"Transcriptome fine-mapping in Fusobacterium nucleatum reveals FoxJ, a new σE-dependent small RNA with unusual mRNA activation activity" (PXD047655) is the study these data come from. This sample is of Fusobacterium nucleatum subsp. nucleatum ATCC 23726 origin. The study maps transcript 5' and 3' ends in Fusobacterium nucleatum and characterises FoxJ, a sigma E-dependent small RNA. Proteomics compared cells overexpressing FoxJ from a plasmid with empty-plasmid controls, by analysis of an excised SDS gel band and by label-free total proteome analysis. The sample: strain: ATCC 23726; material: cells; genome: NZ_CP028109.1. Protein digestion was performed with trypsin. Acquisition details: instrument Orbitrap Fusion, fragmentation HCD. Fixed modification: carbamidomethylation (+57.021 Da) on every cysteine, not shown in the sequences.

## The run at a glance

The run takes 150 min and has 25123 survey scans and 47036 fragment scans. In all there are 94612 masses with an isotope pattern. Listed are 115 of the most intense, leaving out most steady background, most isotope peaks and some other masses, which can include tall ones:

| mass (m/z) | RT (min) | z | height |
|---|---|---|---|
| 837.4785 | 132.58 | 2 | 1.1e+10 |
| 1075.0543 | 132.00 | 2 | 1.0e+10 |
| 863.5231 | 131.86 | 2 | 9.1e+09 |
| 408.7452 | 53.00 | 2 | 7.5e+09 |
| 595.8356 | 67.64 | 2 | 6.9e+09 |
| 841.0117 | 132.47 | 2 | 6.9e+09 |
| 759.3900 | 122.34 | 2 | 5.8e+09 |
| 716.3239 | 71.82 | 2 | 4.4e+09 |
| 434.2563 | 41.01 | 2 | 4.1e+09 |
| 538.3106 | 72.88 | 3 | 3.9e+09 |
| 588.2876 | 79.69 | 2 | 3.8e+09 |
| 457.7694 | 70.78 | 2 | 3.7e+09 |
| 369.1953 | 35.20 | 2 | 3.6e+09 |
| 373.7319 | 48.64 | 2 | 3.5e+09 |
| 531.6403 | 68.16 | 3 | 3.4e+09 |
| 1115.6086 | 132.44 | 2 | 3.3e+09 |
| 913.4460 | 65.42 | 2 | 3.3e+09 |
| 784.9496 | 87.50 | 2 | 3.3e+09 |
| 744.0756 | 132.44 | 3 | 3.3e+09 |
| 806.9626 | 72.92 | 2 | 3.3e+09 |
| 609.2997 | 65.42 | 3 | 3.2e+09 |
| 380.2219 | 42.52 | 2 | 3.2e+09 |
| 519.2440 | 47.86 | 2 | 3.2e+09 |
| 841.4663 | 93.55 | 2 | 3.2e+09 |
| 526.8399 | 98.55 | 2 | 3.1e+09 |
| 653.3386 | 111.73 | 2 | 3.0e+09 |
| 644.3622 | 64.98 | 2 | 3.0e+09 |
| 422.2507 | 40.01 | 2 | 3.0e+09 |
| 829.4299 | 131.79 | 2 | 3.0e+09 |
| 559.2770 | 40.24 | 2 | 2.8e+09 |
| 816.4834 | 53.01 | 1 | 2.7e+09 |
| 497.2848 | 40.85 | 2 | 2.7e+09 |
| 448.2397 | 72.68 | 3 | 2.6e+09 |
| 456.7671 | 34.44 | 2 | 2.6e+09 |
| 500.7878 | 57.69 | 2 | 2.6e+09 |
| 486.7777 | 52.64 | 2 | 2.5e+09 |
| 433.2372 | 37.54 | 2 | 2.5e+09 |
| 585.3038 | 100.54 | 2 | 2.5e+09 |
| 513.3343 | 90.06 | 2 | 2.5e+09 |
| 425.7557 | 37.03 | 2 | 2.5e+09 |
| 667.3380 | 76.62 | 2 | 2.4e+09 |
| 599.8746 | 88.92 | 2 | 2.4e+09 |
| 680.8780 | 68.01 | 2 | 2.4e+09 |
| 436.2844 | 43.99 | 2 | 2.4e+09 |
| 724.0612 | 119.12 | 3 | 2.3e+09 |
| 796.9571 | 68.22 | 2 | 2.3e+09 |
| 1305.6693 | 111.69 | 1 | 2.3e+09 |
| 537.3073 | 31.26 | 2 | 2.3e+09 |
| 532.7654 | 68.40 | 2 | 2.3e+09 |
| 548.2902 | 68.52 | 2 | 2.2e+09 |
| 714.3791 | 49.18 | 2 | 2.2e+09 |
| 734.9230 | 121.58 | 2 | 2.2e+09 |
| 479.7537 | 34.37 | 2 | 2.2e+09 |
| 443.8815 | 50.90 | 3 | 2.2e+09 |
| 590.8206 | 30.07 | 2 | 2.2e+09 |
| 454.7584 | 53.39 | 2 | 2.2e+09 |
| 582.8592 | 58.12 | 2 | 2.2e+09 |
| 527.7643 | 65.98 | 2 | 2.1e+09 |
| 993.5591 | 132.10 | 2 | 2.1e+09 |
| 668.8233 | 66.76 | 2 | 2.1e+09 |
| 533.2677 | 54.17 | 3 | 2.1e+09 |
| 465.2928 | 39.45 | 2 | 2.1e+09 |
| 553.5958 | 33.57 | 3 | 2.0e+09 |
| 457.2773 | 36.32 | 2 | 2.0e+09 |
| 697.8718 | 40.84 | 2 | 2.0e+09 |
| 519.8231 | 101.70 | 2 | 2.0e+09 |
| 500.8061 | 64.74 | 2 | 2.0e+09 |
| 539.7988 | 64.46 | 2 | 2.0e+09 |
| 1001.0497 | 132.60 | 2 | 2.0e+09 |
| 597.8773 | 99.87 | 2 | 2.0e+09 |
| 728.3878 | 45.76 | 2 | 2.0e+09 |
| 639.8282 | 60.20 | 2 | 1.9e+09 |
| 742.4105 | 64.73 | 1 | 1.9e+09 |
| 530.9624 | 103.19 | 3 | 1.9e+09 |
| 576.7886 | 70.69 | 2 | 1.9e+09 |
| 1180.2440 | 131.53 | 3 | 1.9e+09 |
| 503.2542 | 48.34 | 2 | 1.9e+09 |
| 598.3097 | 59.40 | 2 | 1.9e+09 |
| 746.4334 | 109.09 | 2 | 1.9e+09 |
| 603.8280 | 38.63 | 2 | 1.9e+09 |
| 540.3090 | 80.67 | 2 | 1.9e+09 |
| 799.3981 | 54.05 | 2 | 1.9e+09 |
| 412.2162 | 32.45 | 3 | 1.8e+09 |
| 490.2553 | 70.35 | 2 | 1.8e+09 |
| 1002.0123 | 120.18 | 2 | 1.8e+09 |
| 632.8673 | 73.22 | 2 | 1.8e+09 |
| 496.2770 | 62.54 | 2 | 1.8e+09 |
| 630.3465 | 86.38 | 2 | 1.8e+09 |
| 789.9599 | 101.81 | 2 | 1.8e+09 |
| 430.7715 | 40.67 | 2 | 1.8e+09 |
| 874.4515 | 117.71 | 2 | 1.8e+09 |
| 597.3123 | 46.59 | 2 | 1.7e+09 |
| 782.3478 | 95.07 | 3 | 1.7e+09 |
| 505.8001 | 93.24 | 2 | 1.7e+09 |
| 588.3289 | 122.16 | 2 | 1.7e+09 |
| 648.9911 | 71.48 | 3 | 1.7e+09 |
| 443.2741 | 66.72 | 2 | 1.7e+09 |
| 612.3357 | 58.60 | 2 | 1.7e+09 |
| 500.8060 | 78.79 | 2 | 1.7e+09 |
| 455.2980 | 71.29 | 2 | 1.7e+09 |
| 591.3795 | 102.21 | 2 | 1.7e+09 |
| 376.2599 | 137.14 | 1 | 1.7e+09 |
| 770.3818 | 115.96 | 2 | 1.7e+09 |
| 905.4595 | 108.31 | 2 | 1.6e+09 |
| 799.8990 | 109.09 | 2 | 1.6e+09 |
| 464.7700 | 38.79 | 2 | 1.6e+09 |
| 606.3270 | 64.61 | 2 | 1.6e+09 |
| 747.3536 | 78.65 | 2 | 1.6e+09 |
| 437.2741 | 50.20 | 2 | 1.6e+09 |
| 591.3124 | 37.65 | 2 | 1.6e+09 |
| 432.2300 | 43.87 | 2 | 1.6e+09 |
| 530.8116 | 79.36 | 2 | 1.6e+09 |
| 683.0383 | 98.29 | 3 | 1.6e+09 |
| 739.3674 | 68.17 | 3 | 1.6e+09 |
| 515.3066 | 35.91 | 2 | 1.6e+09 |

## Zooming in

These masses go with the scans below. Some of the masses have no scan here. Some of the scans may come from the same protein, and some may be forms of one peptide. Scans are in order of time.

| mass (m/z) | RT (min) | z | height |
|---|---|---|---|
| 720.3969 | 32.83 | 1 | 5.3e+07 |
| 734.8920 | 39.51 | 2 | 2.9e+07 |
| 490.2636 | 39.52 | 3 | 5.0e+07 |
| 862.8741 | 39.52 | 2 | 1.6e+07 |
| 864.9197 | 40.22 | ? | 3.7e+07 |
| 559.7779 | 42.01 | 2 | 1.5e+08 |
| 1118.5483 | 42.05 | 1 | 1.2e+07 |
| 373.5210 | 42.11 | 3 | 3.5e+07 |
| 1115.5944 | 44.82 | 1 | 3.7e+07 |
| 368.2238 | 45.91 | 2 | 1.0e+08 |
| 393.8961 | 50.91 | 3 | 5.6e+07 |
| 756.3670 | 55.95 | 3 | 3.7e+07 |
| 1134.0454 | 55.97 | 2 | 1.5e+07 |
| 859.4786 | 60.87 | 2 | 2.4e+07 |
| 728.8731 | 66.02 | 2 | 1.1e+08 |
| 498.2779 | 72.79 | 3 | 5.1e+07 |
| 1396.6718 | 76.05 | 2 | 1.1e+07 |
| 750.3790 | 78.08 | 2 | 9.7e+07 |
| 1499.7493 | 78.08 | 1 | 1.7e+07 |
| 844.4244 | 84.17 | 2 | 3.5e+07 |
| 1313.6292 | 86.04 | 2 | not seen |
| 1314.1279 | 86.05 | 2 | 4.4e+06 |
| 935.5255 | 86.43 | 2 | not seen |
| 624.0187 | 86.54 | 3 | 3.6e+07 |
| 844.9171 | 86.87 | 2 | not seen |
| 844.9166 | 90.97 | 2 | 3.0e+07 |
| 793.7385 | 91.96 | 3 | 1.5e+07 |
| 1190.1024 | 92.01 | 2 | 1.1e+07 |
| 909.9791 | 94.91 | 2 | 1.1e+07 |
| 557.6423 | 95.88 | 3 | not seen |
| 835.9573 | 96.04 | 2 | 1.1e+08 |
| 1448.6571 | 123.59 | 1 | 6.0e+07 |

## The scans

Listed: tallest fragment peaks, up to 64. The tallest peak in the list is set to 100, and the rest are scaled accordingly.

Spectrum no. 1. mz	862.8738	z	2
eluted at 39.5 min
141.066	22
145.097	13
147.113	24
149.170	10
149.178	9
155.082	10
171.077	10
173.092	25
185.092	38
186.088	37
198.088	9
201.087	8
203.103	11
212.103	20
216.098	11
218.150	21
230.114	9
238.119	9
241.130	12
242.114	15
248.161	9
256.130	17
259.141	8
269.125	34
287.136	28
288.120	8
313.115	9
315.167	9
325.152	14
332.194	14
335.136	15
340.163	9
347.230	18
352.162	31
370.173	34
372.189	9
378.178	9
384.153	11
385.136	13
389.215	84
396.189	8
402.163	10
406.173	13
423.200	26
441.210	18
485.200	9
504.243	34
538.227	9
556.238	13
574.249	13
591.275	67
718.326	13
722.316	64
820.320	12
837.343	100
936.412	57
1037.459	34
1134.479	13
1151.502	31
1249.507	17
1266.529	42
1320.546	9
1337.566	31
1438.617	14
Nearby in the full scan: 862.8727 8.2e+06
Ions assigned: 147.113 (y1 +K) | 218.150 (y2 +A) | 332.194 (y3 +N) | 389.215 (y4 +G) | 504.243 (y5 +D) | 591.275 (y6 +S) | 722.316 (y7 +M) | 837.343 (y8 +D) | 936.412 (y9 +V) | 1037.459 (y10 +T) | 1151.502 (y11 +N) | 1266.529 (y12 +D) | 1337.566 (y13 +A) | 1438.617 (y14 +T) | 186.088 (b3 +GGA) | 287.136 (b4 +T) | 574.249 (b7 +TAD) | 1134.479 (b12) | 315.167 (y3-NH3) | 372.189 (y4-NH3) | 820.320 (y8-NH3) | 1249.507 (y12-NH3) | 1320.546 (y13-NH3) | 269.125 (b4-H2O) | 370.173 (b5-H2O) | 441.210 (b6-H2O) | 556.238 (b7-H2O) | 259.141 (a4) | 145.097 (internal AT-CO) | 155.082 (internal AT-H2O) | 173.092 (internal AT) | 185.092 (internal TT-H2O) | 198.088 (internal NT-H2O) | 203.103 (internal TT) | 212.103 (internal GAT-H2O) | 216.098 (internal NT) | 230.114 (internal GAT) | 288.120 (internal TAD) | 402.163 (internal TADN)
Match: GGATTADNTVDMSDGNAK, 0.99
Protein: Outer membrane autotransporter barrel domain protein (HMPREF0397_1639, D5REK4)

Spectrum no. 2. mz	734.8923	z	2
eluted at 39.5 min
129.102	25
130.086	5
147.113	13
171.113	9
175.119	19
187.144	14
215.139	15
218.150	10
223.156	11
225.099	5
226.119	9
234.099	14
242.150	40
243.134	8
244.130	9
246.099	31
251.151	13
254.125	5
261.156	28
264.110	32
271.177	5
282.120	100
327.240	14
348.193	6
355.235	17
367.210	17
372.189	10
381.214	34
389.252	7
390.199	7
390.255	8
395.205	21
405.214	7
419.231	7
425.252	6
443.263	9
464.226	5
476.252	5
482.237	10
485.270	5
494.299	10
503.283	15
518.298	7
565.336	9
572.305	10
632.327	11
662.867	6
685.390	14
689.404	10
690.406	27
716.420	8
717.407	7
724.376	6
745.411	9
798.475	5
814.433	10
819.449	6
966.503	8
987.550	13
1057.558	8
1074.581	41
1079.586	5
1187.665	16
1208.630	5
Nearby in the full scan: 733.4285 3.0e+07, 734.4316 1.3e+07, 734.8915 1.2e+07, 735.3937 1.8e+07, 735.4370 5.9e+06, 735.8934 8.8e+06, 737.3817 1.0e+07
Ions assigned: 147.113 (y1 +K) | 261.156 (y2 +N) | 390.199 (y3 +E) | 503.283 (y4 +L) | 632.327 (y5 +E) | 745.411 (y6 +L) | 987.550 (y9 +GGK) | 1074.581 (y10 +S) | 1187.665 (y11 +L) | 662.867 (y12²⁺ +H) | 282.120 (b3 +GSH) | 395.205 (b4 +L) | 482.237 (b5 +S) | 724.376 (b8 +GGK) | 419.231 (b9²⁺ +L) | 966.503 (b10 +E) | 1079.586 (b11 +L) | 1208.630 (b12 +E) | 129.102 (y1-H2O) | 130.086 (y1-NH3) | 244.130 (y2-NH3) | 372.189 (y3-H2O) | 485.270 (y4-H2O) | 1057.558 (y10-NH3) | 264.110 (b3-H2O) | 464.226 (b5-H2O) | 819.449 (b9-H2O) | 254.125 (a3) | 367.210 (a4) | 215.139 (internal LE-CO) | 223.156 (internal HL-CO) | 225.099 (internal SH) | 243.134 (internal LE) | 251.151 (internal HL)
Match: GSHLSGGKLELENK, 0.99
Protein: Outer membrane autotransporter barrel domain protein (HMPREF0397_1639, D5REK4)

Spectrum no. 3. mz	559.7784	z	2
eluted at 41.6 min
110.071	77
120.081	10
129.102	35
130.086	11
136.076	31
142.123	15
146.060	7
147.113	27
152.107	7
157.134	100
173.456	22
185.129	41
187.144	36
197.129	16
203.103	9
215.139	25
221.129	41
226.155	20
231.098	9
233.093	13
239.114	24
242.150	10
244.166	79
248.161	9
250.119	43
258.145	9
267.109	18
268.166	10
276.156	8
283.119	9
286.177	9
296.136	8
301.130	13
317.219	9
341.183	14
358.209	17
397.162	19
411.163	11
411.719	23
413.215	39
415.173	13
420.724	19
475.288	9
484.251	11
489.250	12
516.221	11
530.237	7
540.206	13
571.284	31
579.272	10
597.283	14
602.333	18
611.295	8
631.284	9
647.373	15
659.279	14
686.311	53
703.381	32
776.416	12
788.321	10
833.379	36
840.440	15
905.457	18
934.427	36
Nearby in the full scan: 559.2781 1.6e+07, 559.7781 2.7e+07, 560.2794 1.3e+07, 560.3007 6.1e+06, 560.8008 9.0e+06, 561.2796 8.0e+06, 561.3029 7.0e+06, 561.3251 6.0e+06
Ions assigned: 147.113 (y1 +K) | 276.156 (y2 +E) | 413.215 (y3 +H) | 484.251 (y4 +A) | 571.284 (y5 +S) | 686.311 (y6 +D) | 833.379 (y7 +F) | 934.427 (y8 +T) | 185.129 (b2 +AL) | 286.177 (b3 +T) | 129.102 (y1-H2O) | 130.086 (y1-NH3) | 258.145 (y2-H2O) | 268.166 (b3-H2O) | 157.134 (a2) | 296.136 (internal SAH) | 411.163 (internal DSAH) | 110.071 (imm. H) | 120.081 (imm. F)
Match: ALTFDSAHEK, 0.99
Protein: Outer membrane autotransporter barrel domain protein (HMPREF0397_1639, D5REK4)
Apparently also in the isolation window: NYHTLMNPK (2+), giving 244.166 (y2) | 358.209 (y3) | 415.173 (b3) | 489.250 (y4) | 516.221 (b4) | 602.333 (y5) | 703.381 (y6) | 840.440 (y7)

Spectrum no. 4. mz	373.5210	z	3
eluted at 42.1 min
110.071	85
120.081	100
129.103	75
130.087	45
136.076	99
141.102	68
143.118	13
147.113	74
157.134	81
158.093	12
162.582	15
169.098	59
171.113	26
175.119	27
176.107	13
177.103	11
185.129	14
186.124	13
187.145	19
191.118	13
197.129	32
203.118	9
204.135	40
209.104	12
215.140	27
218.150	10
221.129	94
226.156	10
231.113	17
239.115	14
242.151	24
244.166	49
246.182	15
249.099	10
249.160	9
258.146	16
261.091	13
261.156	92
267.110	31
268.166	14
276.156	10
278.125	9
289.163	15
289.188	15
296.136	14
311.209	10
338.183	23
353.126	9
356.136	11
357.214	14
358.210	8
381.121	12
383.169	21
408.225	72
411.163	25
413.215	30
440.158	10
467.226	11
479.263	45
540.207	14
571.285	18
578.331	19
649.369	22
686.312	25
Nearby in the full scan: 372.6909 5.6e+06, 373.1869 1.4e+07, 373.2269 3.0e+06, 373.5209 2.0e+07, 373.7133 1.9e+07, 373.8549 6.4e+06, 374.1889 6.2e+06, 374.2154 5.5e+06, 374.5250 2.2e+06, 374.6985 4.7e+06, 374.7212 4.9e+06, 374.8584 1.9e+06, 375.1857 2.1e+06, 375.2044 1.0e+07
Same neutral mass as scan 3, at another charge and at about the same time. The peaks in common include that scan's b2, y1, y2, y3, y5 and y6.
Ions assigned: 147.113 (y1 +K) | 276.156 (y2 +E) | 413.215 (y3 +H) | 571.285 (y5 +SA) | 686.312 (y6 +D) | 185.129 (b2 +AL) | 129.103 (y1-H2O) | 130.087 (y1-NH3) | 258.146 (y2-H2O) | 467.226 (y4-NH3) | 268.166 (b3-H2O) | 157.134 (a2) | 278.125 (internal SAH-H2O) | 296.136 (internal SAH) | 411.163 (internal DSAH) | 110.071 (imm. H) | 120.081 (imm. F)
Match: ALTFDSAHEK, 0.99
Protein: Outer membrane autotransporter barrel domain protein (HMPREF0397_1639, D5REK4)

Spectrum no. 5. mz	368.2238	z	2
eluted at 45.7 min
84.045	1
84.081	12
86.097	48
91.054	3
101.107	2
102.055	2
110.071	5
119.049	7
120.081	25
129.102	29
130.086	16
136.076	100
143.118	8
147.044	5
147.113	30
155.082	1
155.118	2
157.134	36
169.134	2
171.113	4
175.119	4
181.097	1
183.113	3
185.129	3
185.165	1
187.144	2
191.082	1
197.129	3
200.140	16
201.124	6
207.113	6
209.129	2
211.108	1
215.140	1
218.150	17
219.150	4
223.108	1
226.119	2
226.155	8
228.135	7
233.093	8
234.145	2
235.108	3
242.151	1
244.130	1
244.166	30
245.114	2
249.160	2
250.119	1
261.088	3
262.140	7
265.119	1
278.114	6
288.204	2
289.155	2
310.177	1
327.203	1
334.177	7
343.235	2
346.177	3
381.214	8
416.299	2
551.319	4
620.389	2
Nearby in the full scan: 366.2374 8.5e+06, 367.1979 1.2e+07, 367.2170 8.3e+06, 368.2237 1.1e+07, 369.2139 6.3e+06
Ions assigned: 147.113 (y1 +K) | 218.150 (y2 +A) | 381.214 (y3 +Y) | 551.319 (y5 +GI) | 185.129 (b2 +AI) | 242.151 (b3 +G) | 129.102 (y1-H2O) | 130.086 (y1-NH3) | 200.140 (y2-H2O) | 201.124 (y2-NH3) | 157.134 (a2) | 143.118 (internal IG-CO) | 171.113 (internal IG) | 207.113 (internal YA-CO) | 235.108 (internal YA) | 334.177 (internal GIY) | 84.081 (imm. K-NH3) | 86.097 (imm. L/I) | 101.107 (imm. K) | 136.076 (imm. Y)
Match: AIGIYAK, 0.35 / ALGIYAK, 0.10 / AVAIYAK, 0.05
Protein: Outer membrane autotransporter barrel domain protein (HMPREF0397_1639, D5REK4), if the peptide is right

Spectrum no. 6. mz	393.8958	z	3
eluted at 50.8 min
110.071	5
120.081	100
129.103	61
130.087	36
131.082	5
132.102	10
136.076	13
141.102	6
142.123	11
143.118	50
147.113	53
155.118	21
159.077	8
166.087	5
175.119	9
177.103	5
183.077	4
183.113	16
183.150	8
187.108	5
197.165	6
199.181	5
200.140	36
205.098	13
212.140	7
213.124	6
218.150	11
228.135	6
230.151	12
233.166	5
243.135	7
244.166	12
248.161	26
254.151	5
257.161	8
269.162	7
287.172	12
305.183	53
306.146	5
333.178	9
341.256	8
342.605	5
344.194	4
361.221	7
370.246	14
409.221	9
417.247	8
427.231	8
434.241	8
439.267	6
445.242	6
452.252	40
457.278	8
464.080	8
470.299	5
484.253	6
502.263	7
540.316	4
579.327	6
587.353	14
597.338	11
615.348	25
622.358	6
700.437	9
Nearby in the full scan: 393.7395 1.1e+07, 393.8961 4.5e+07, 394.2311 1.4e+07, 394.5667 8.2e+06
Ions assigned: 147.113 (y1 +K) | 248.161 (y2 +T) | 305.183 (y3 +G) | 452.252 (y4 +F) | 622.358 (y6 +GL) | 370.246 (b4) | 457.278 (b5 +S) | 615.348 (b7 +TG) | 129.103 (y1-H2O) | 130.087 (y1-NH3) | 230.151 (y2-H2O) | 287.172 (y3-H2O) | 434.241 (y4-H2O) | 439.267 (b5-H2O) | 540.316 (b6-H2O) | 597.338 (b7-H2O) | 143.118 (a2) | 587.353 (a7) | 131.082 (internal TG-CO) | 159.077 (internal TG) | 177.103 (internal FG-CO) | 200.140 (internal GK[Methyl]) | 205.098 (internal FG) | 257.161 (internal GK[Methyl]G) | 306.146 (internal FGT) | 344.194 (internal GK[Methyl]GS) | 120.081 (imm. F)
Match: LGK[Methyl]GSTGLFGTK, 0.75
Protein: Outer membrane autotransporter barrel domain protein (HMPREF0397_1639, D5REK4), if the peptide is right

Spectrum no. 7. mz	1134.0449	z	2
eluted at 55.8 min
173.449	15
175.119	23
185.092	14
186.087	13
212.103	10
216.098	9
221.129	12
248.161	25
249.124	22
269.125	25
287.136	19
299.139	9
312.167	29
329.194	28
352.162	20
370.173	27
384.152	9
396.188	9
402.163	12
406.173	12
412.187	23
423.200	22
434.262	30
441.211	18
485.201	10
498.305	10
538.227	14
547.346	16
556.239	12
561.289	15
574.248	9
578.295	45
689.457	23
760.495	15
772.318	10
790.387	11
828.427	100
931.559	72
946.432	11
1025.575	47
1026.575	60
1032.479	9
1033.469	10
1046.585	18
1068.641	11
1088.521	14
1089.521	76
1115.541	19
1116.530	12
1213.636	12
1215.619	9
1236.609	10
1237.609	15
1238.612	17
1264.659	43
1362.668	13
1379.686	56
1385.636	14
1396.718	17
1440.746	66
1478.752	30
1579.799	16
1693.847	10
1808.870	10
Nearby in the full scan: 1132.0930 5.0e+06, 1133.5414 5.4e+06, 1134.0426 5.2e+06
Relative to scan 1, the neutral mass is about 542.34 Da heavier. Shared peaks include scan 1's b3, b4 and b7. Shifted by that mass: that scan's y1 to 689.457 (y6 here), y2 to 760.495 (y7 here), y4 to 931.559 (y9 here), y5 to 1046.585 (y10 here), y7 to 1264.659 (y12 here).
Ions assigned: 248.161 (y2 +TK) | 434.262 (y4 +SV) | 547.346 (y5 +I) | 689.457 (y6 +K[Methyl]) | 760.495 (y7 +A) | 931.559 (y9 +GN) | 1046.585 (y10 +D) | 1264.659 (y12 +MS) | 1379.686 (y13 +D) | 1478.752 (y14 +V) | 1579.799 (y15 +T) | 1693.847 (y16 +N) | 1808.870 (y17 +D) | 186.087 (b3 +GGA) | 287.136 (b4 +T) | 574.248 (b7 +TAD) | 1362.668 (y13-NH3) | 269.125 (b4-H2O) | 370.173 (b5-H2O) | 441.211 (b6-H2O) | 556.239 (b7-H2O) | 772.318 (b9-NH3) | 402.163 (internal TADN)
Match: GGATTADNTVDMSDGNAK[Methyl]ISVTK, 0.90
Protein: Outer membrane autotransporter barrel domain protein (HMPREF0397_1639, D5REK4)

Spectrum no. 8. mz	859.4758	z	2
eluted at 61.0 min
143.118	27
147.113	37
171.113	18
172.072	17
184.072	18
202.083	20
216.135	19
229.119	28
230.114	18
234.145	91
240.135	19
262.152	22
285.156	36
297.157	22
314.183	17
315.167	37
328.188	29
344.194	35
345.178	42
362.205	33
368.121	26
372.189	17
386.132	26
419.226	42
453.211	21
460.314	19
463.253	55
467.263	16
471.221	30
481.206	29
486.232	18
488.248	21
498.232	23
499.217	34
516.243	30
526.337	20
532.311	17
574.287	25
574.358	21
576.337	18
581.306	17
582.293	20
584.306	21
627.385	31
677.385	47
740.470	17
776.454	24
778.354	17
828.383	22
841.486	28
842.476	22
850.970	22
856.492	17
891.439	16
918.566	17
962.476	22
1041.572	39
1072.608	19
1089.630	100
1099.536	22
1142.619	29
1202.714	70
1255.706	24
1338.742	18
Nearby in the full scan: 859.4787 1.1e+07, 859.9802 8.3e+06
Ions assigned: 147.113 (y1 +K) | 234.145 (y2 +S) | 362.205 (y3 +Q) | 463.253 (y4 +T) | 576.337 (y5 +L) | 677.385 (y6 +T) | 776.454 (y7 +V) | 918.566 (y8 +K[Methyl]) | 1089.630 (y10 +GN) | 1202.714 (y11 +L) | 202.083 (b3 +GSG) | 516.243 (b6 +SNL) | 1041.572 (b11) | 1142.619 (b12 +T) | 1255.706 (b13 +L) | 216.135 (y2-H2O) | 344.194 (y3-H2O) | 345.178 (y3-NH3) | 1072.608 (y10-NH3) | 184.072 (b3-H2O) | 386.132 (b5-NH3) | 498.232 (b6-H2O) | 499.217 (b6-NH3) | 1338.742 (b14-H2O) | 488.248 (a6) | 850.970 (precursor-NH3²⁺) | 143.118 (internal LG-CO) | 171.113 (internal LG) | 172.072 (internal GN) | 230.114 (internal TQ) | 285.156 (internal LGN) | 297.157 (internal SNL-H2O) | 314.183 (internal GNK[Methyl]) | 315.167 (internal SNL) | 372.189 (internal GSNL)
Match: GSGSNLLGNK[Methyl]VTLTQSK, 0.90
Protein: Outer membrane autotransporter barrel domain protein (HMPREF0397_1639, D5REK4)

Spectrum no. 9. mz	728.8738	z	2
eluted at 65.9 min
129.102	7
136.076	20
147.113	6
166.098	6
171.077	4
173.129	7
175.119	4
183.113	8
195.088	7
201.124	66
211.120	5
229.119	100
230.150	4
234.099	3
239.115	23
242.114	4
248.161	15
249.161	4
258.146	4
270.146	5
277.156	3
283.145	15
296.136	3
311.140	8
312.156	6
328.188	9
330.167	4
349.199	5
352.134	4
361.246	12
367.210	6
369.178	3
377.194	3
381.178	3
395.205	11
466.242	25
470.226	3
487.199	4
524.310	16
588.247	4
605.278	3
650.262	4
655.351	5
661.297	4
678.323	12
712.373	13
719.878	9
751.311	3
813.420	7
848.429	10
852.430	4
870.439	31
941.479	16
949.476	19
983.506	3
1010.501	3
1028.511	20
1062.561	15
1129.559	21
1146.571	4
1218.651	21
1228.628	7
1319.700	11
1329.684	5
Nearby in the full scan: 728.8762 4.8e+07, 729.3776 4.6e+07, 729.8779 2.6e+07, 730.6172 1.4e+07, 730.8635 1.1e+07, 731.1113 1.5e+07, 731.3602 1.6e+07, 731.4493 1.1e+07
Ions assigned: 147.113 (y1 +K) | 248.161 (y2 +T) | 361.246 (y3 +L) | 524.310 (y4 +Y) | 655.351 (y5 +M) | 712.373 (y6 +G) | 813.420 (y7 +T) | 870.439 (y8 +G) | 941.479 (y9 +A) | 1028.511 (y10 +S) | 1129.559 (y11 +T) | 1228.628 (y12 +V) | 229.119 (b2 +VE) | 328.188 (b3 +V) | 129.102 (y1-H2O) | 230.150 (y2-H2O) | 852.430 (y8-H2O) | 1010.501 (y10-H2O) | 201.124 (a2) | 249.161 (internal YL-CO) | 277.156 (internal YL) | 312.156 (internal EVT-H2O) | 330.167 (internal EVT) | 352.134 (internal GMY) | 136.076 (imm. Y)
Match: VEVTSAGTGMYLTK, 0.99
Protein: Outer membrane autotransporter barrel domain protein (HMPREF0397_1639, D5REK4)

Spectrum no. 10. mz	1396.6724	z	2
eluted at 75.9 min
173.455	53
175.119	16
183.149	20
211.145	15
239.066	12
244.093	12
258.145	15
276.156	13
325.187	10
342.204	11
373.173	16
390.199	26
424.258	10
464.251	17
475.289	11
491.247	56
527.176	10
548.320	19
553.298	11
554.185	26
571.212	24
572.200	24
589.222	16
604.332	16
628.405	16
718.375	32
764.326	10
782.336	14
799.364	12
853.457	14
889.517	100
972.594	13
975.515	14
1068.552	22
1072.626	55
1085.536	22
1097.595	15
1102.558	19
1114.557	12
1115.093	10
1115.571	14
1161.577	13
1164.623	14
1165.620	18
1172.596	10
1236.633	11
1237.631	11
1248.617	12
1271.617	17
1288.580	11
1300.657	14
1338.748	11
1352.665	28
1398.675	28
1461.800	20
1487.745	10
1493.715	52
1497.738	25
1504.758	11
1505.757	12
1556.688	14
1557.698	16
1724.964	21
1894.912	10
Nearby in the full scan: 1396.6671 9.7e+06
Ions assigned: 276.156 (y2 +EK) | 390.199 (y3 +N) | 491.247 (y4 +T) | 604.332 (y5 +I) | 718.375 (y6 +N) | 975.515 (y9 +GTV) | 1161.577 (y11 +GE) | 1248.617 (y12 +S) | 1504.758 (y15 +GGK[Methyl]) | 1894.912 (y18 +NEF) | 1102.558 (y21²⁺ +PIV) | 589.222 (b6) | 799.364 (b8 +PI) | 1288.580 (b12) | 258.145 (y2-H2O) | 373.173 (y3-NH3) | 1487.745 (y15-NH3) | 571.212 (b6-H2O) | 572.200 (b6-NH3) | 782.336 (b8-NH3) | 244.093 (internal GEG) | 325.187 (internal NPI) | 424.258 (internal NPIV) | 553.298 (internal PIVNE) | 1505.757 (y15 iso1)
Match: EGSSNNPIVNEFGGK[Methyl]SGEGTVNITNEK, 0.40
Protein: Outer membrane autotransporter barrel domain protein (HMPREF0397_1639, D5REK4), if the peptide is right

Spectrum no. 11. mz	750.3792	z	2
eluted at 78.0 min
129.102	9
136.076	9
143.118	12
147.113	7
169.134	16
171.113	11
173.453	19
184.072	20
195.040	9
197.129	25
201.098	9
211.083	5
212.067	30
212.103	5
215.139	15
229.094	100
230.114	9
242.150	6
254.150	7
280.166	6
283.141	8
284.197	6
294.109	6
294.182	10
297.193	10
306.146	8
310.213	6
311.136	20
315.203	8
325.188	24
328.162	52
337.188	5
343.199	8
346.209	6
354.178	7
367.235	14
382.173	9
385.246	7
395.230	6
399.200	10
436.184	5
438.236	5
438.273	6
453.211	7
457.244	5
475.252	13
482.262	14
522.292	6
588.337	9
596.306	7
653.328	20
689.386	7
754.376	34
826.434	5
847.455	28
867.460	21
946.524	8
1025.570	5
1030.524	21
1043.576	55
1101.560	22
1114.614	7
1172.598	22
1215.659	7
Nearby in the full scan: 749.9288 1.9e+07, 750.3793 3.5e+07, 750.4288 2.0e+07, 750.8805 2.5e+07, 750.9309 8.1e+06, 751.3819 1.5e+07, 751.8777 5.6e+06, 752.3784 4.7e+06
Ions assigned: 147.113 (y1 +K) | 294.182 (y2 +F) | 395.230 (y3 +T) | 482.262 (y4 +S) | 596.306 (y5 +N) | 653.328 (y6 +G) | 754.376 (y7 +T) | 867.460 (y8 +I) | 1030.524 (y9 +Y) | 1101.560 (y10 +A) | 1172.598 (y11 +A) | 229.094 (b2 +NN) | 328.162 (b3 +V) | 399.200 (b4 +A) | 129.102 (y1-H2O) | 211.083 (b2-H2O) | 212.067 (b2-NH3) | 311.136 (b3-NH3) | 382.173 (b4-NH3) | 453.211 (b5-NH3) | 201.098 (a2) | 197.129 (internal IT-H2O) | 215.139 (internal IT) | 242.150 (internal VAA) | 306.146 (internal AAY) | 136.076 (imm. Y)
Match: NNVAAYITGNSTFK, 0.99
Protein: Outer membrane autotransporter barrel domain protein (HMPREF0397_1639, D5REK4)
Apparently also in the isolation window: GLITAPVGTTLEQAK (2+), giving 171.113 (b2) | 284.197 (b3) | 346.209 (y3) | 385.246 (b4) | 475.252 (y4) | 588.337 (y5) | 689.386 (y6) | 847.455 (y8) | 946.524 (y9) | 1043.576 (y10) | 1114.614 (y11) | 1215.659 (y12)

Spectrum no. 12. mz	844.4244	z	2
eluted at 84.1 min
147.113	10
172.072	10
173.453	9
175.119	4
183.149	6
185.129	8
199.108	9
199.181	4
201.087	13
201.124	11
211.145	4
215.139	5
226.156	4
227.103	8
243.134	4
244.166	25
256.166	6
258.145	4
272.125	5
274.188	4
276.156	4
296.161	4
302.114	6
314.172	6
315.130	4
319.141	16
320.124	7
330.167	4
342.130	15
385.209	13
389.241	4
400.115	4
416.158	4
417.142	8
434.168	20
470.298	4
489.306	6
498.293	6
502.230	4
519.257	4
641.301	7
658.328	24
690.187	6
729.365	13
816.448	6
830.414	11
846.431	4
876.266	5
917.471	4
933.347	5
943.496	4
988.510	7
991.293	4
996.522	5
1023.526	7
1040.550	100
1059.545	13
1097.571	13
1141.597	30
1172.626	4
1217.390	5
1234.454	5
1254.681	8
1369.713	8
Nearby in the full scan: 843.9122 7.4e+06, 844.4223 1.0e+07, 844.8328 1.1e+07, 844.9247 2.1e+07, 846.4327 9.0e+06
Ions assigned: 175.119 (y1 +R) | 658.328 (y6) | 729.365 (y7 +A) | 830.414 (y8 +T) | 943.496 (y9 +L) | 1040.550 (y10 +P) | 1141.597 (y11 +T) | 1254.681 (y12 +I) | 1369.713 (y13 +D) | 172.072 (b2 +NG) | 319.141 (b3 +F) | 434.168 (b4 +D) | 641.301 (y6-NH3) | 1023.526 (y10-NH3) | 302.114 (b3-NH3) | 416.158 (b4-H2O) | 417.142 (b4-NH3) | 183.149 (internal PL-CO) | 199.108 (internal TP) | 211.145 (internal PL) | 215.139 (internal IT) | 320.124 (internal GFD) | 330.167 (internal DIT)
Match: NGFDITPLTAPTGNNR, 0.99
Protein: Outer membrane autotransporter barrel domain protein (HMPREF0397_1639, D5REK4)

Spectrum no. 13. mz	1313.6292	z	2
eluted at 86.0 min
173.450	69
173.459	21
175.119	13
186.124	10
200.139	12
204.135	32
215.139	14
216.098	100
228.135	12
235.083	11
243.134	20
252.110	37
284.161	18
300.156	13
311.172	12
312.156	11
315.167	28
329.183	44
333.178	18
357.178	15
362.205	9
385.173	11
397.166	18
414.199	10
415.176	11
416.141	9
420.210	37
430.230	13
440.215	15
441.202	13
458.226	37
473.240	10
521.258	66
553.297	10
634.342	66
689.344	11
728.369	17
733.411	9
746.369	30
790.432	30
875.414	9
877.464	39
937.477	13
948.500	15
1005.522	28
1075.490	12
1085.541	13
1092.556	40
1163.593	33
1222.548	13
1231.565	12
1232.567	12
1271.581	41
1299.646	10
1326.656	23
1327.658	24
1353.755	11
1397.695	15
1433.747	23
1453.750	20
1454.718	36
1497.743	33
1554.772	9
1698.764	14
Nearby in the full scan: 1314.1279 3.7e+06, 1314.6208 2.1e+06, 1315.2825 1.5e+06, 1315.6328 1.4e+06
Ions assigned: 204.135 (y2 +GK) | 333.178 (y3 +E) | 420.210 (y4 +S) | 521.258 (y5 +T) | 634.342 (y6 +I) | 733.411 (y7 +V) | 790.432 (y8 +G) | 877.464 (y9 +S) | 948.500 (y10 +A) | 1005.522 (y11 +G) | 1092.556 (y12 +S) | 1163.593 (y13 +A) | 1326.656 (y14 +Y) | 1397.695 (y15 +A) | 1454.718 (y16 +G) | 216.098 (b2 +TN) | 329.183 (b3 +I) | 458.226 (b4 +E) | 186.124 (y2-H2O) | 315.167 (y3-H2O) | 311.172 (b3-H2O) | 312.156 (b3-NH3) | 440.215 (b4-H2O) | 441.202 (b4-NH3) | 553.297 (b5-H2O) | 430.230 (a4) | 200.139 (internal NI-CO) | 215.139 (internal IT) | 228.135 (internal NI) | 243.134 (internal IE) | 357.178 (internal NIE) | 416.141 (internal N[Deamidated]GEN) | 1327.658 (y14 iso1)
Match: TNIELN[Deamidated]GENSVGAYASGASGVITSEGK, 0.65 / TNIELNGEN[Deamidated]SVGAYASGASGVITSEGK, 0.20
Protein: Outer membrane autotransporter barrel domain protein (HMPREF0397_1639, D5REK4)

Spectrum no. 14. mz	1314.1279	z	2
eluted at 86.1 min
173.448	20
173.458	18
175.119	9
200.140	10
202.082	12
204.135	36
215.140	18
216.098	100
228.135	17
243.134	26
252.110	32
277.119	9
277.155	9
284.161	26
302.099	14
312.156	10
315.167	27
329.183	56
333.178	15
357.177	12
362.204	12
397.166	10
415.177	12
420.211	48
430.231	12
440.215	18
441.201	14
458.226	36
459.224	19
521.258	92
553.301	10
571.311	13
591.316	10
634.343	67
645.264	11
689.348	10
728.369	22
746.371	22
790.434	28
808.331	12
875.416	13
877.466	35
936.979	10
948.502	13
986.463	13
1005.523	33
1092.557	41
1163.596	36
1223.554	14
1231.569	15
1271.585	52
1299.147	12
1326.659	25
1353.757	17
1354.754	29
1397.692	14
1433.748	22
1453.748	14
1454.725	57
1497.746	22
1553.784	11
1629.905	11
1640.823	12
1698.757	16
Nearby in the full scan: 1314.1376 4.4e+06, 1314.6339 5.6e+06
Ions assigned: 204.135 (y2 +GK) | 333.178 (y3 +E) | 420.211 (y4 +S) | 521.258 (y5 +T) | 634.343 (y6 +I) | 790.434 (y8 +GV) | 877.466 (y9 +S) | 948.502 (y10 +A) | 1005.523 (y11 +G) | 1092.557 (y12 +S) | 1163.596 (y13 +A) | 1326.659 (y14 +Y) | 1397.692 (y15 +A) | 1454.725 (y16 +G) | 1553.784 (y17 +V) | 1640.823 (y18 +S) | 216.098 (b2 +TN) | 329.183 (b3 +I) | 458.226 (b4 +E) | 571.311 (b5 +L) | 315.167 (y3-H2O) | 312.156 (b3-NH3) | 440.215 (b4-H2O) | 441.201 (b4-NH3) | 553.301 (b5-H2O) | 430.231 (a4) | 200.140 (internal NI-CO) | 202.082 (internal NS) | 215.140 (internal IT) | 228.135 (internal NI) | 243.134 (internal IE) | 302.099 (internal N[Deamidated]GE) | 357.177 (internal NIE)
Match: TNIELN[Deamidated]GENSVGAYASGASGVITSEGK isolated at M+1, 0.60 / TNIELNGEN[Deamidated]SVGAYASGASGVITSEGK isolated at M+1, 0.30
Protein: Outer membrane autotransporter barrel domain protein (HMPREF0397_1639, D5REK4)

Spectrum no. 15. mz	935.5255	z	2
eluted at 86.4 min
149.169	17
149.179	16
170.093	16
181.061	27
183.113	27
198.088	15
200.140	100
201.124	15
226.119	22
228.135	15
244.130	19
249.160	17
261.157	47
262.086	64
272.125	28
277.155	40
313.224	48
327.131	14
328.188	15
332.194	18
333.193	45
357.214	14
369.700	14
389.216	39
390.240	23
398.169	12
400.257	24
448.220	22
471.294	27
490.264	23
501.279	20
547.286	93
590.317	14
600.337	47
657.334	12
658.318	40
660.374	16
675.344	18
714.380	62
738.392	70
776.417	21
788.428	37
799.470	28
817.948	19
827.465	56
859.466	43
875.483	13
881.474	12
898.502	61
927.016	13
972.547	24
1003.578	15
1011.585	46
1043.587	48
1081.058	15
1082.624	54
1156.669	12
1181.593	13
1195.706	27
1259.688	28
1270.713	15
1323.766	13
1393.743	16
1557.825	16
Ions assigned: 261.157 (y2 +NK) | 332.194 (y3 +A) | 389.216 (y4 +G) | 490.264 (y5 +T) | 547.286 (y6 +G) | 675.344 (y7 +Q) | 788.428 (y8 +L) | 859.466 (y9 +A) | 972.547 (y10 +L) | 1043.587 (y11 +A) | 1156.669 (y12 +I) | 1270.713 (y13 +N) | 1557.825 (y16 +SAE) | 200.140 (b2 +GK[Methyl]) | 313.224 (b3 +I) | 400.257 (b4 +S) | 471.294 (b5 +A) | 600.337 (b6 +E) | 714.380 (b7 +N) | 827.465 (b8 +I) | 898.502 (b9 +A) | 1011.585 (b10 +L) | 1082.624 (b11 +A) | 1195.706 (b12 +L) | 1323.766 (b13 +Q) | 244.130 (y2-NH3) | 657.334 (y7-H2O) | 658.318 (y7-NH3) | 183.113 (b2-NH3) | 881.474 (b9-NH3) | 799.470 (a8) | 927.016 (precursor-NH3²⁺) | 201.124 (internal IS) | 228.135 (internal NI)
Match: GK[Methyl]ISAENIALALQGTGANK, 0.90
Protein: Outer membrane autotransporter barrel domain protein (HMPREF0397_1639, D5REK4)

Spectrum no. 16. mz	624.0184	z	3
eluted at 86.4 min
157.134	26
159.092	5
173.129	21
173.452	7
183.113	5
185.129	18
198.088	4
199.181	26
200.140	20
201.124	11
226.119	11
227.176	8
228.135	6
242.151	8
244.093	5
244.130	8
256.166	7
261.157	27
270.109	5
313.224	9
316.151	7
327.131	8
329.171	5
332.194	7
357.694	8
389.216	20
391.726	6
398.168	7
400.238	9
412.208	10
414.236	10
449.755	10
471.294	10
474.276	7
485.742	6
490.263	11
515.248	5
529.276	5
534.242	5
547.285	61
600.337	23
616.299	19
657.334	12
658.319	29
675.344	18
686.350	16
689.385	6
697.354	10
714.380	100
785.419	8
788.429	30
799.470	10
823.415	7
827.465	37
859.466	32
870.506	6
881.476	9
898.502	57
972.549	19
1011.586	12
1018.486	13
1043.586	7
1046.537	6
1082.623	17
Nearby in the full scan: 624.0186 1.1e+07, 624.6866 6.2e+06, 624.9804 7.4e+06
The same neutral mass as scan 15, in a different charge state and at about the same time. Shared peaks include scan 15's y4, y5, y6, y7, y8, y9, y10 and y11.
Ions assigned: 261.157 (y2 +NK) | 332.194 (y3 +A) | 389.216 (y4 +G) | 490.263 (y5 +T) | 547.285 (y6 +G) | 675.344 (y7 +Q) | 788.429 (y8 +L) | 859.466 (y9 +A) | 972.549 (y10 +L) | 1043.586 (y11 +A) | 200.140 (b2 +GK[Methyl]) | 313.224 (b3 +I) | 471.294 (b5 +SA) | 600.337 (b6 +E) | 714.380 (b7 +N) | 357.694 (b7²⁺) | 827.465 (b8 +I) | 414.236 (b8²⁺) | 898.502 (b9 +A) | 449.755 (b9²⁺) | 1011.586 (b10 +L) | 1082.623 (b11 +A) | 244.130 (y2-NH3) | 529.276 (y6-H2O) | 657.334 (y7-H2O) | 658.319 (y7-NH3) | 329.171 (y7-H2O²⁺) | 183.113 (b2-NH3) | 697.354 (b7-NH3) | 881.476 (b9-NH3) | 799.470 (a8) | 870.506 (a9) | 157.134 (internal IA-CO) | 173.129 (internal IS-CO) | 185.129 (internal IA) | 201.124 (internal IS) | 228.135 (internal NI) | 242.151 (internal LQ) | 244.093 (internal EN) | 256.166 (internal ALA)
Match: GK[Methyl]ISAENIALALQGTGANK, 0.90
Protein: Outer membrane autotransporter barrel domain protein (HMPREF0397_1639, D5REK4)

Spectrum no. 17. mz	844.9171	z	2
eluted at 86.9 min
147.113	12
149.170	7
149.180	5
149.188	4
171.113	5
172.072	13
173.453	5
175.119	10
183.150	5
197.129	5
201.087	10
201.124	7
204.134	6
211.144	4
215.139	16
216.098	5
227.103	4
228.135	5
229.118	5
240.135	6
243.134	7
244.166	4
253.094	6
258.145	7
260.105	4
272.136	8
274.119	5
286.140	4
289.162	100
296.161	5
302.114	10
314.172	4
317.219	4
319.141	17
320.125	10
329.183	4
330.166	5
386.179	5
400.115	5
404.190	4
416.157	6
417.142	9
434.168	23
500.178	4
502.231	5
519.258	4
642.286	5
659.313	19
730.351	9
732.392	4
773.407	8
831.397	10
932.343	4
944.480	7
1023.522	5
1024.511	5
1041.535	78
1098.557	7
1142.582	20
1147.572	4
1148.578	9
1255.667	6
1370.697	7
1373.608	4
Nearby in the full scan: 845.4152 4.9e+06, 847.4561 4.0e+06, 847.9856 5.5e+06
Against scan 12, this peptide measures about 0.99 Da heavier. Recurring here: that scan's b2, b3, b4 and y1. Shifted by that mass: scan 12's y6 to 659.313, y7 to 730.351, y8 to 831.397, y9 to 944.480, y10 to 1041.535.
Ions assigned: 175.119 (y1 +R) | 289.162 (y2 +N) | 404.190 (y3 +N[Deamidated]) | 659.313 (y6 +PTG) | 730.351 (y7 +A) | 831.397 (y8 +T) | 944.480 (y9 +L) | 1041.535 (y10 +P) | 1142.582 (y11 +T) | 1255.667 (y12 +I) | 1370.697 (y13 +D) | 172.072 (b2 +NG) | 319.141 (b3 +F) | 434.168 (b4 +D) | 272.136 (y2-NH3) | 386.179 (y3-H2O) | 642.286 (y6-NH3) | 1023.522 (y10-H2O) | 1024.511 (y10-NH3) | 302.114 (b3-NH3) | 416.157 (b4-H2O) | 417.142 (b4-NH3) | 183.150 (internal PL-CO) | 197.129 (internal IT-H2O) | 201.124 (internal DI-CO) | 211.144 (internal PL) | 215.139 (internal IT) | 229.118 (internal DI) | 320.125 (internal GFD) | 330.166 (internal DIT)
Match: NGFDITPLTAPTGN[Deamidated]NR, 0.99
Protein: Outer membrane autotransporter barrel domain protein (HMPREF0397_1639, D5REK4)

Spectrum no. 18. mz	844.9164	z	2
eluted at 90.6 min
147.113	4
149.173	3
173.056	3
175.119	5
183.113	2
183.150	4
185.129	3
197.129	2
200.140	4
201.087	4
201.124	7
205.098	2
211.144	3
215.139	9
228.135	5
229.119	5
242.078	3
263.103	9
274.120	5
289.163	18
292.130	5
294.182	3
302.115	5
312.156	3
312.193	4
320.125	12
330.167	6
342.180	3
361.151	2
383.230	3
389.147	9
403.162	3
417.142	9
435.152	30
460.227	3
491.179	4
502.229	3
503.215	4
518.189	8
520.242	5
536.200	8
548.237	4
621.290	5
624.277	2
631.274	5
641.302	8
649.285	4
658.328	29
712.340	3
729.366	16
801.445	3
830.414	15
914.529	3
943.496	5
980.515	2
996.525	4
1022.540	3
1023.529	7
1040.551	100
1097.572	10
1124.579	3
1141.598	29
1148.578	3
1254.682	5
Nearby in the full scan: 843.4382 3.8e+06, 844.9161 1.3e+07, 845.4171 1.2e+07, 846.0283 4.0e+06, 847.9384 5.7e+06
Compared with scan 12, the neutral mass is about 0.98 Da heavier. Shared peaks include that scan's y1, y6, y7, y8, y9, y10, y11 and y12. Shifted by that mass: scan 12's b2 to 173.056, b3 to 320.125, b4 to 435.152.
Ions assigned: 175.119 (y1 +R) | 289.163 (y2 +N) | 460.227 (y4 +GN) | 658.328 (y6 +PT) | 729.366 (y7 +A) | 830.414 (y8 +T) | 943.496 (y9 +L) | 1040.551 (y10 +P) | 1141.598 (y11 +T) | 1254.682 (y12 +I) | 173.056 (b2 +N[Deamidated]G) | 320.125 (b3 +F) | 435.152 (b4 +D) | 548.237 (b5 +I) | 649.285 (b6 +T) | 641.302 (y6-NH3) | 712.340 (y7-NH3) | 1022.540 (y10-H2O) | 1023.529 (y10-NH3) | 1124.579 (y11-NH3) | 302.115 (b3-H2O) | 417.142 (b4-H2O) | 631.274 (b6-H2O) | 292.130 (a3) | 520.242 (a5) | 621.290 (a6) | 183.150 (internal PL-CO) | 197.129 (internal IT-H2O) | 201.124 (internal DI-CO) | 205.098 (internal GF) | 211.144 (internal PL) | 215.139 (internal IT) | 229.119 (internal DI) | 263.103 (internal FD) | 294.182 (internal ITP-H2O) | 312.156 (internal DIT-H2O) | 312.193 (internal ITP) | 330.167 (internal DIT) | 383.230 (internal PLTA)
Match: N[Deamidated]GFDITPLTAPTGNNR, 0.98
Protein: Outer membrane autotransporter barrel domain protein (HMPREF0397_1639, D5REK4)

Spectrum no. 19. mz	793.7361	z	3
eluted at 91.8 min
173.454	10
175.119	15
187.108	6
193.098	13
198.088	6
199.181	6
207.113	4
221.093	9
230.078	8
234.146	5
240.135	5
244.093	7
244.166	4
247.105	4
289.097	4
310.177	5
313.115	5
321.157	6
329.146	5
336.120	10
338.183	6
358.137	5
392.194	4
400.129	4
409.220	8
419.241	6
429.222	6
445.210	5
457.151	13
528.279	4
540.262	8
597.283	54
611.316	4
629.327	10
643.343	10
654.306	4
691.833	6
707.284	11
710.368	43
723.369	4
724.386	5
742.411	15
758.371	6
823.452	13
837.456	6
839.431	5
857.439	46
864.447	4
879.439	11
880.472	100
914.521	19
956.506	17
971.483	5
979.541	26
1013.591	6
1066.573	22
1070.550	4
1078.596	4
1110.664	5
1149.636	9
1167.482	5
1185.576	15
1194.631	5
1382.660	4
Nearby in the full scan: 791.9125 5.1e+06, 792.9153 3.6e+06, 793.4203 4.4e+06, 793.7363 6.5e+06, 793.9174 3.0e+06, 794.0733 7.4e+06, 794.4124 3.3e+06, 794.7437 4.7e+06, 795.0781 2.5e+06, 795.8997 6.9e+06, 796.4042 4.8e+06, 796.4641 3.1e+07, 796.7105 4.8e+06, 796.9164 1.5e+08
Ions assigned: 175.119 (y1 +R) | 338.183 (y2 +Y) | 409.220 (y3 +A) | 540.262 (y4 +M) | 597.283 (y5 +G) | 710.368 (y6 +L) | 823.452 (y7 +I) | 880.472 (y8 +G) | 979.541 (y9 +V) | 1066.573 (y10 +S) | 1194.631 (y11 +Q) | 329.146 (b3 +VDN) | 528.279 (b5 +K[Methyl]G) | 629.327 (b6 +T) | 742.411 (b7 +I) | 857.439 (b8 +D) | 429.222 (b8²⁺) | 956.506 (b9 +V) | 1070.550 (b11 +GG) | 1185.576 (b12 +D) | 321.157 (y2-NH3) | 392.194 (y3-NH3) | 611.316 (b6-H2O) | 839.431 (b8-H2O) | 1382.660 (b14-H2O) | 691.833 (b14-H2O²⁺) | 187.108 (a2) | 230.078 (internal DN) | 244.093 (internal DQ) | 358.137 (internal GGDQ)
Match: VDNK[Methyl]GTIDVGGDQSVGILGMAYR, 0.85
Protein: Outer membrane autotransporter barrel domain protein (HMPREF0397_1639, D5REK4)

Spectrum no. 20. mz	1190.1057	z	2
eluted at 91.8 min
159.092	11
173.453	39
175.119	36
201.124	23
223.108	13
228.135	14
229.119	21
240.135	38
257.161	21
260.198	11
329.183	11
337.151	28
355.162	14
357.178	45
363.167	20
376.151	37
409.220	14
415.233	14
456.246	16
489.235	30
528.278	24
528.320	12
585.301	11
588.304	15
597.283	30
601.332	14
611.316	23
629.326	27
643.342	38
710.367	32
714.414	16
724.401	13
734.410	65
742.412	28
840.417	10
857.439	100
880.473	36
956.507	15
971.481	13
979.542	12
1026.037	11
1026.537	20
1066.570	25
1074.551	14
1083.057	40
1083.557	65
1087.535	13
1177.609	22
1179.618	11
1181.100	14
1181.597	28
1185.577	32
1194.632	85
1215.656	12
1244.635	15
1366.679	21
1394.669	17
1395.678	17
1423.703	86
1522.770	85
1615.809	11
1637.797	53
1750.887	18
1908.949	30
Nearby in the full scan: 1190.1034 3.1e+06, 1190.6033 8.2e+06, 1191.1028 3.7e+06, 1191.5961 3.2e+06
Same neutral mass as scan 19, at another charge and at about the same time. Shared peaks include that scan's y1, y3, y5, y6, y8, y9, y10 and y11.
Ions assigned: 175.119 (y1 +R) | 409.220 (y3 +AY) | 597.283 (y5 +GM) | 710.367 (y6 +L) | 880.473 (y8 +GI) | 979.542 (y9 +V) | 1066.570 (y10 +S) | 1194.632 (y11 +Q) | 1366.679 (y13 +GD) | 1423.703 (y14 +G) | 1522.770 (y15 +V) | 1637.797 (y16 +D) | 1750.887 (y17 +I) | 1908.949 (y19 +GT) | 1026.037 (y20²⁺ +K[Methyl]) | 1083.057 (y21²⁺ +N) | 528.278 (b5) | 629.326 (b6 +T) | 742.412 (b7 +I) | 857.439 (b8 +D) | 956.507 (b9 +V) | 1185.577 (b12 +GGD) | 1177.609 (y11-NH3) | 1074.551 (y21-NH3²⁺) | 611.316 (b6-H2O) | 724.401 (b7-H2O) | 840.417 (b8-NH3) | 601.332 (a6) | 714.414 (a7) | 1181.100 (precursor-H2O²⁺) | 1181.597 (precursor-NH3²⁺) | 201.124 (internal ID-CO) | 229.119 (internal ID) | 257.161 (internal NK[Methyl]) | 415.233 (internal NK[Methyl]GT) | 1026.537 (y20²⁺ iso1) | 1083.557 (y21²⁺ iso1)
Match: VDNK[Methyl]GTIDVGGDQSVGILGMAYR, 0.85
Protein: Outer membrane autotransporter barrel domain protein (HMPREF0397_1639, D5REK4)

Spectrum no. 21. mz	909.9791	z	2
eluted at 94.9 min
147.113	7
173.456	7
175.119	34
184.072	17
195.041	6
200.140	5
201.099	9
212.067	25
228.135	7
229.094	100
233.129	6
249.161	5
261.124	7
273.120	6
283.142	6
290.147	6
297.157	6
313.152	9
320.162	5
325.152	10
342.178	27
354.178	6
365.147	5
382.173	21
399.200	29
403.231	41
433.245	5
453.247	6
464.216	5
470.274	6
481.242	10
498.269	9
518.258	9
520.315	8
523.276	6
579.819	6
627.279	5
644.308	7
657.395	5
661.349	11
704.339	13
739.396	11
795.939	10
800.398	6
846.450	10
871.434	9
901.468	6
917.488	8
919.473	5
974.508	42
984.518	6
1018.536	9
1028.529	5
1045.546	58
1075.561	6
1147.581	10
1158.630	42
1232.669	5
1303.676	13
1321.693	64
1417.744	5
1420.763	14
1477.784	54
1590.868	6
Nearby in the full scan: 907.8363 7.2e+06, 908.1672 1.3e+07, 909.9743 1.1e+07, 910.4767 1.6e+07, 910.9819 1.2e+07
Ions assigned: 175.119 (y1 +R) | 290.147 (y2 +D) | 403.231 (y3 +I) | 518.258 (y4 +D) | 704.339 (y5 +W) | 846.450 (y6 +K[Methyl]) | 917.488 (y7 +A) | 974.508 (y8 +G) | 1045.546 (y9 +A) | 523.276 (y9²⁺) | 1158.630 (y10 +L) | 579.819 (y10²⁺) | 1321.693 (y11 +Y) | 661.349 (y11²⁺) | 1420.763 (y12 +V) | 1477.784 (y13 +G) | 739.396 (y13²⁺) | 1590.868 (y14 +I) | 795.939 (y14²⁺) | 229.094 (b2 +NN) | 342.178 (b3 +I) | 399.200 (b4 +G) | 498.269 (b5 +V) | 273.120 (y2-NH3) | 1028.529 (y9-NH3) | 1303.676 (y11-H2O) | 212.067 (b2-NH3) | 325.152 (b3-NH3) | 382.173 (b4-NH3) | 481.242 (b5-NH3) | 644.308 (b6-NH3) | 201.099 (a2) | 470.274 (a5) | 901.468 (precursor-NH3²⁺) | 200.140 (internal NI-CO) | 228.135 (internal NI) | 320.162 (internal GVY) | 433.245 (internal IGVY)
Match: NNIGVYLAGAK[Methyl]WDIDR, 0.90
Protein: Outer membrane autotransporter barrel domain protein (HMPREF0397_1639, D5REK4)

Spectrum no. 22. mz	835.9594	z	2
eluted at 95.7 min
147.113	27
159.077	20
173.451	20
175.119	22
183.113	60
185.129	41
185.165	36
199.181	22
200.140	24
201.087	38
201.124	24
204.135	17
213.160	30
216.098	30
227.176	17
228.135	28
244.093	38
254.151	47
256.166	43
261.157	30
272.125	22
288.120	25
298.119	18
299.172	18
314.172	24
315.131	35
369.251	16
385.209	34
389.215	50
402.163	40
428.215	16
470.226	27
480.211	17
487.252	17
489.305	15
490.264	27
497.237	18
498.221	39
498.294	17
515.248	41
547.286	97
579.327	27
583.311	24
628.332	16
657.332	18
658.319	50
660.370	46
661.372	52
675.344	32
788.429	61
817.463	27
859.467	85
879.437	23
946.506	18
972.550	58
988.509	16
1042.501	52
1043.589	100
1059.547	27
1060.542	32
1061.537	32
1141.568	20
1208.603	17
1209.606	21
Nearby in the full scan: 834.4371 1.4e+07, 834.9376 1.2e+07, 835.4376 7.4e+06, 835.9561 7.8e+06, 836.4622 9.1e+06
Relative to scan 16, this peptide measures about 199.13 Da lighter. Recurring here: scan 16's y4, y5, y6, y7, y8, y9, y10 and y11. Moved by the same mass: scan 16's b7 to 515.248 (b5 here), b8 to 628.332 (b6 here).
Ions assigned: 147.113 (y1 +K) | 261.157 (y2 +N) | 389.215 (y4 +GA) | 490.264 (y5 +T) | 547.286 (y6 +G) | 675.344 (y7 +Q) | 788.429 (y8 +L) | 859.467 (y9 +A) | 972.550 (y10 +L) | 1043.589 (y11 +A) | 201.124 (b2 +IS) | 515.248 (b5 +AEN) | 628.332 (b6 +I) | 657.332 (y7-H2O) | 658.319 (y7-NH3) | 183.113 (b2-H2O) | 254.151 (b3-H2O) | 497.237 (b5-H2O) | 498.221 (b5-NH3) | 487.252 (a5) | 159.077 (internal SA) | 185.129 (internal IA) | 200.140 (internal NI-CO) | 201.087 (internal AE) | 216.098 (internal GTG) | 228.135 (internal NI) | 244.093 (internal EN) | 256.166 (internal ALA) | 288.120 (internal SAE) | 299.172 (internal NIA) | 315.131 (internal AEN) | 369.251 (internal IALA) | 402.163 (internal SAEN) | 428.215 (internal AENI)
Match: ISAENIALALQGTGANK, 0.99
Protein: Outer membrane autotransporter barrel domain protein (HMPREF0397_1639, D5REK4)

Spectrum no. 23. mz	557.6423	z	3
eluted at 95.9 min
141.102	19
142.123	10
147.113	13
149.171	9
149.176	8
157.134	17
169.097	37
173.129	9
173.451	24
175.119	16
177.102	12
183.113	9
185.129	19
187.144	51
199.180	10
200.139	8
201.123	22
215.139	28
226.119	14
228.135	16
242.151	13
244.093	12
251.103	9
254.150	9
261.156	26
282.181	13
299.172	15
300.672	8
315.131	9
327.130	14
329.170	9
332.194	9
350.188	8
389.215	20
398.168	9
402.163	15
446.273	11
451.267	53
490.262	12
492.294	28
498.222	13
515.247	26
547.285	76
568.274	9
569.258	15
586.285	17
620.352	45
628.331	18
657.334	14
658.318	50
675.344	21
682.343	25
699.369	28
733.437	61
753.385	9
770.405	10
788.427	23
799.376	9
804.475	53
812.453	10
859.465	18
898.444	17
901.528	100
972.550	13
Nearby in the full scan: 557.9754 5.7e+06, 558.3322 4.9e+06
The same neutral mass as scan 22, at another charge and at about the same time. Shared peaks include scan 22's y2, y4, y5, y6, y7, y8, y9 and y10.
Ions assigned: 147.113 (y1 +K) | 261.156 (y2 +N) | 332.194 (y3 +A) | 389.215 (y4 +G) | 490.262 (y5 +T) | 547.285 (y6 +G) | 675.344 (y7 +Q) | 788.427 (y8 +L) | 859.465 (y9 +A) | 972.550 (y10 +L) | 201.123 (b2 +IS) | 515.247 (b5 +AEN) | 628.331 (b6 +I) | 699.369 (b7 +A) | 812.453 (b8 +L) | 657.334 (y7-H2O) | 658.318 (y7-NH3) | 329.170 (y7-H2O²⁺) | 183.113 (b2-H2O) | 254.150 (b3-H2O) | 498.222 (b5-NH3) | 682.343 (b7-NH3) | 173.129 (a2) | 299.172 (internal NIA) | 315.131 (internal AEN) | 402.163 (internal SAEN)
Match: ISAENIALALQGTGANK, 0.99
Protein: Outer membrane autotransporter barrel domain protein (HMPREF0397_1639, D5REK4)

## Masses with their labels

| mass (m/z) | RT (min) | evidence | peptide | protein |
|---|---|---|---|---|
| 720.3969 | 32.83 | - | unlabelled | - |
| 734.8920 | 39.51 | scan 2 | GSHLSGGKLELENK | Outer membrane autotransporter barrel domain protein (D5REK4) |
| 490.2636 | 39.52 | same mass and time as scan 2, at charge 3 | GSHLSGGKLELENK | Outer membrane autotransporter barrel domain protein (D5REK4) |
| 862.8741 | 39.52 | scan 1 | GGATTADNTVDMSDGNAK | Outer membrane autotransporter barrel domain protein (D5REK4) |
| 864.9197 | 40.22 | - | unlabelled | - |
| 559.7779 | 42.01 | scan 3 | ALTFDSAHEK | Outer membrane autotransporter barrel domain protein (D5REK4) |
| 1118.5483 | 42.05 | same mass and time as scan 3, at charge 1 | ALTFDSAHEK | Outer membrane autotransporter barrel domain protein (D5REK4) |
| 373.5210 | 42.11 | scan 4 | ALTFDSAHEK | Outer membrane autotransporter barrel domain protein (D5REK4) |
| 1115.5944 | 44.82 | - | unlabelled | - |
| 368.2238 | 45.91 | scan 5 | AIGIYAK (only a guess) | Outer membrane autotransporter barrel domain protein (D5REK4), if the peptide is right |
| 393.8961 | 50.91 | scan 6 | LGK[Methyl]GSTGLFGTK (uncertain) | Outer membrane autotransporter barrel domain protein (D5REK4), if the peptide is right |
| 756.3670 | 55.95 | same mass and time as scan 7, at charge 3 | GGATTADNTVDMSDGNAK[Methyl]ISVTK | Outer membrane autotransporter barrel domain protein (D5REK4) |
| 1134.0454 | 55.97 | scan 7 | GGATTADNTVDMSDGNAK[Methyl]ISVTK | Outer membrane autotransporter barrel domain protein (D5REK4) |
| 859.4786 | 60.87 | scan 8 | GSGSNLLGNK[Methyl]VTLTQSK | Outer membrane autotransporter barrel domain protein (D5REK4) |
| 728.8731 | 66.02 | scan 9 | VEVTSAGTGMYLTK | Outer membrane autotransporter barrel domain protein (D5REK4) |
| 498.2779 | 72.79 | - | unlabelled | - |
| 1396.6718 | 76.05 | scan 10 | EGSSNNPIVNEFGGK[Methyl]SGEGTVNITNEK (only a guess) | Outer membrane autotransporter barrel domain protein (D5REK4), if the peptide is right |
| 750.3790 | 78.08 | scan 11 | NNVAAYITGNSTFK | Outer membrane autotransporter barrel domain protein (D5REK4) |
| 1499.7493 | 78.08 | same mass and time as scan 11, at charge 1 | NNVAAYITGNSTFK | Outer membrane autotransporter barrel domain protein (D5REK4) |
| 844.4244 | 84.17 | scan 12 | NGFDITPLTAPTGNNR | Outer membrane autotransporter barrel domain protein (D5REK4) |
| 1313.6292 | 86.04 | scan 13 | TNIELN[Deamidated]GENSVGAYASGASGVITSEGK (uncertain) | Outer membrane autotransporter barrel domain protein (D5REK4) |
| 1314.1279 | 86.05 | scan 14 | TNIELN[Deamidated]GENSVGAYASGASGVITSEGK isolated at M+1 (uncertain) | Outer membrane autotransporter barrel domain protein (D5REK4) |
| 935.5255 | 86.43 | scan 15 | GK[Methyl]ISAENIALALQGTGANK | Outer membrane autotransporter barrel domain protein (D5REK4) |
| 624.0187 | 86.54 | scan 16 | GK[Methyl]ISAENIALALQGTGANK | Outer membrane autotransporter barrel domain protein (D5REK4) |
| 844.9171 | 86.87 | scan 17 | NGFDITPLTAPTGN[Deamidated]NR | Outer membrane autotransporter barrel domain protein (D5REK4) |
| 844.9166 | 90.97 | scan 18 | N[Deamidated]GFDITPLTAPTGNNR | Outer membrane autotransporter barrel domain protein (D5REK4) |
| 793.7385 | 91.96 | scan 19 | VDNK[Methyl]GTIDVGGDQSVGILGMAYR | Outer membrane autotransporter barrel domain protein (D5REK4) |
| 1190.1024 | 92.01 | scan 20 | VDNK[Methyl]GTIDVGGDQSVGILGMAYR | Outer membrane autotransporter barrel domain protein (D5REK4) |
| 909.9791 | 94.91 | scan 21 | NNIGVYLAGAK[Methyl]WDIDR | Outer membrane autotransporter barrel domain protein (D5REK4) |
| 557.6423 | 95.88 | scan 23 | ISAENIALALQGTGANK | Outer membrane autotransporter barrel domain protein (D5REK4) |
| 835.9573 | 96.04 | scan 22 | ISAENIALALQGTGANK | Outer membrane autotransporter barrel domain protein (D5REK4) |
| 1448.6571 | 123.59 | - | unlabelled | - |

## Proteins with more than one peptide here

- Scans 1, 2, 3, 4, 7, 8, 9, 11, 12, 13, 14, 15, 16, 17, 18, 19, 20, 21, 22 and 23: 13 peptides of Outer membrane autotransporter barrel domain protein (HMPREF0397_1639, D5REK4). These scans cover residues 1089-1111, 1239-1255, 1349-1375, 1409-1434, 1451-1466, 1478-1500, 1572-1599, 1654-1667 and 1792-1810 of its 3461 residues. Scans 5, 6 and 10 may belong here too.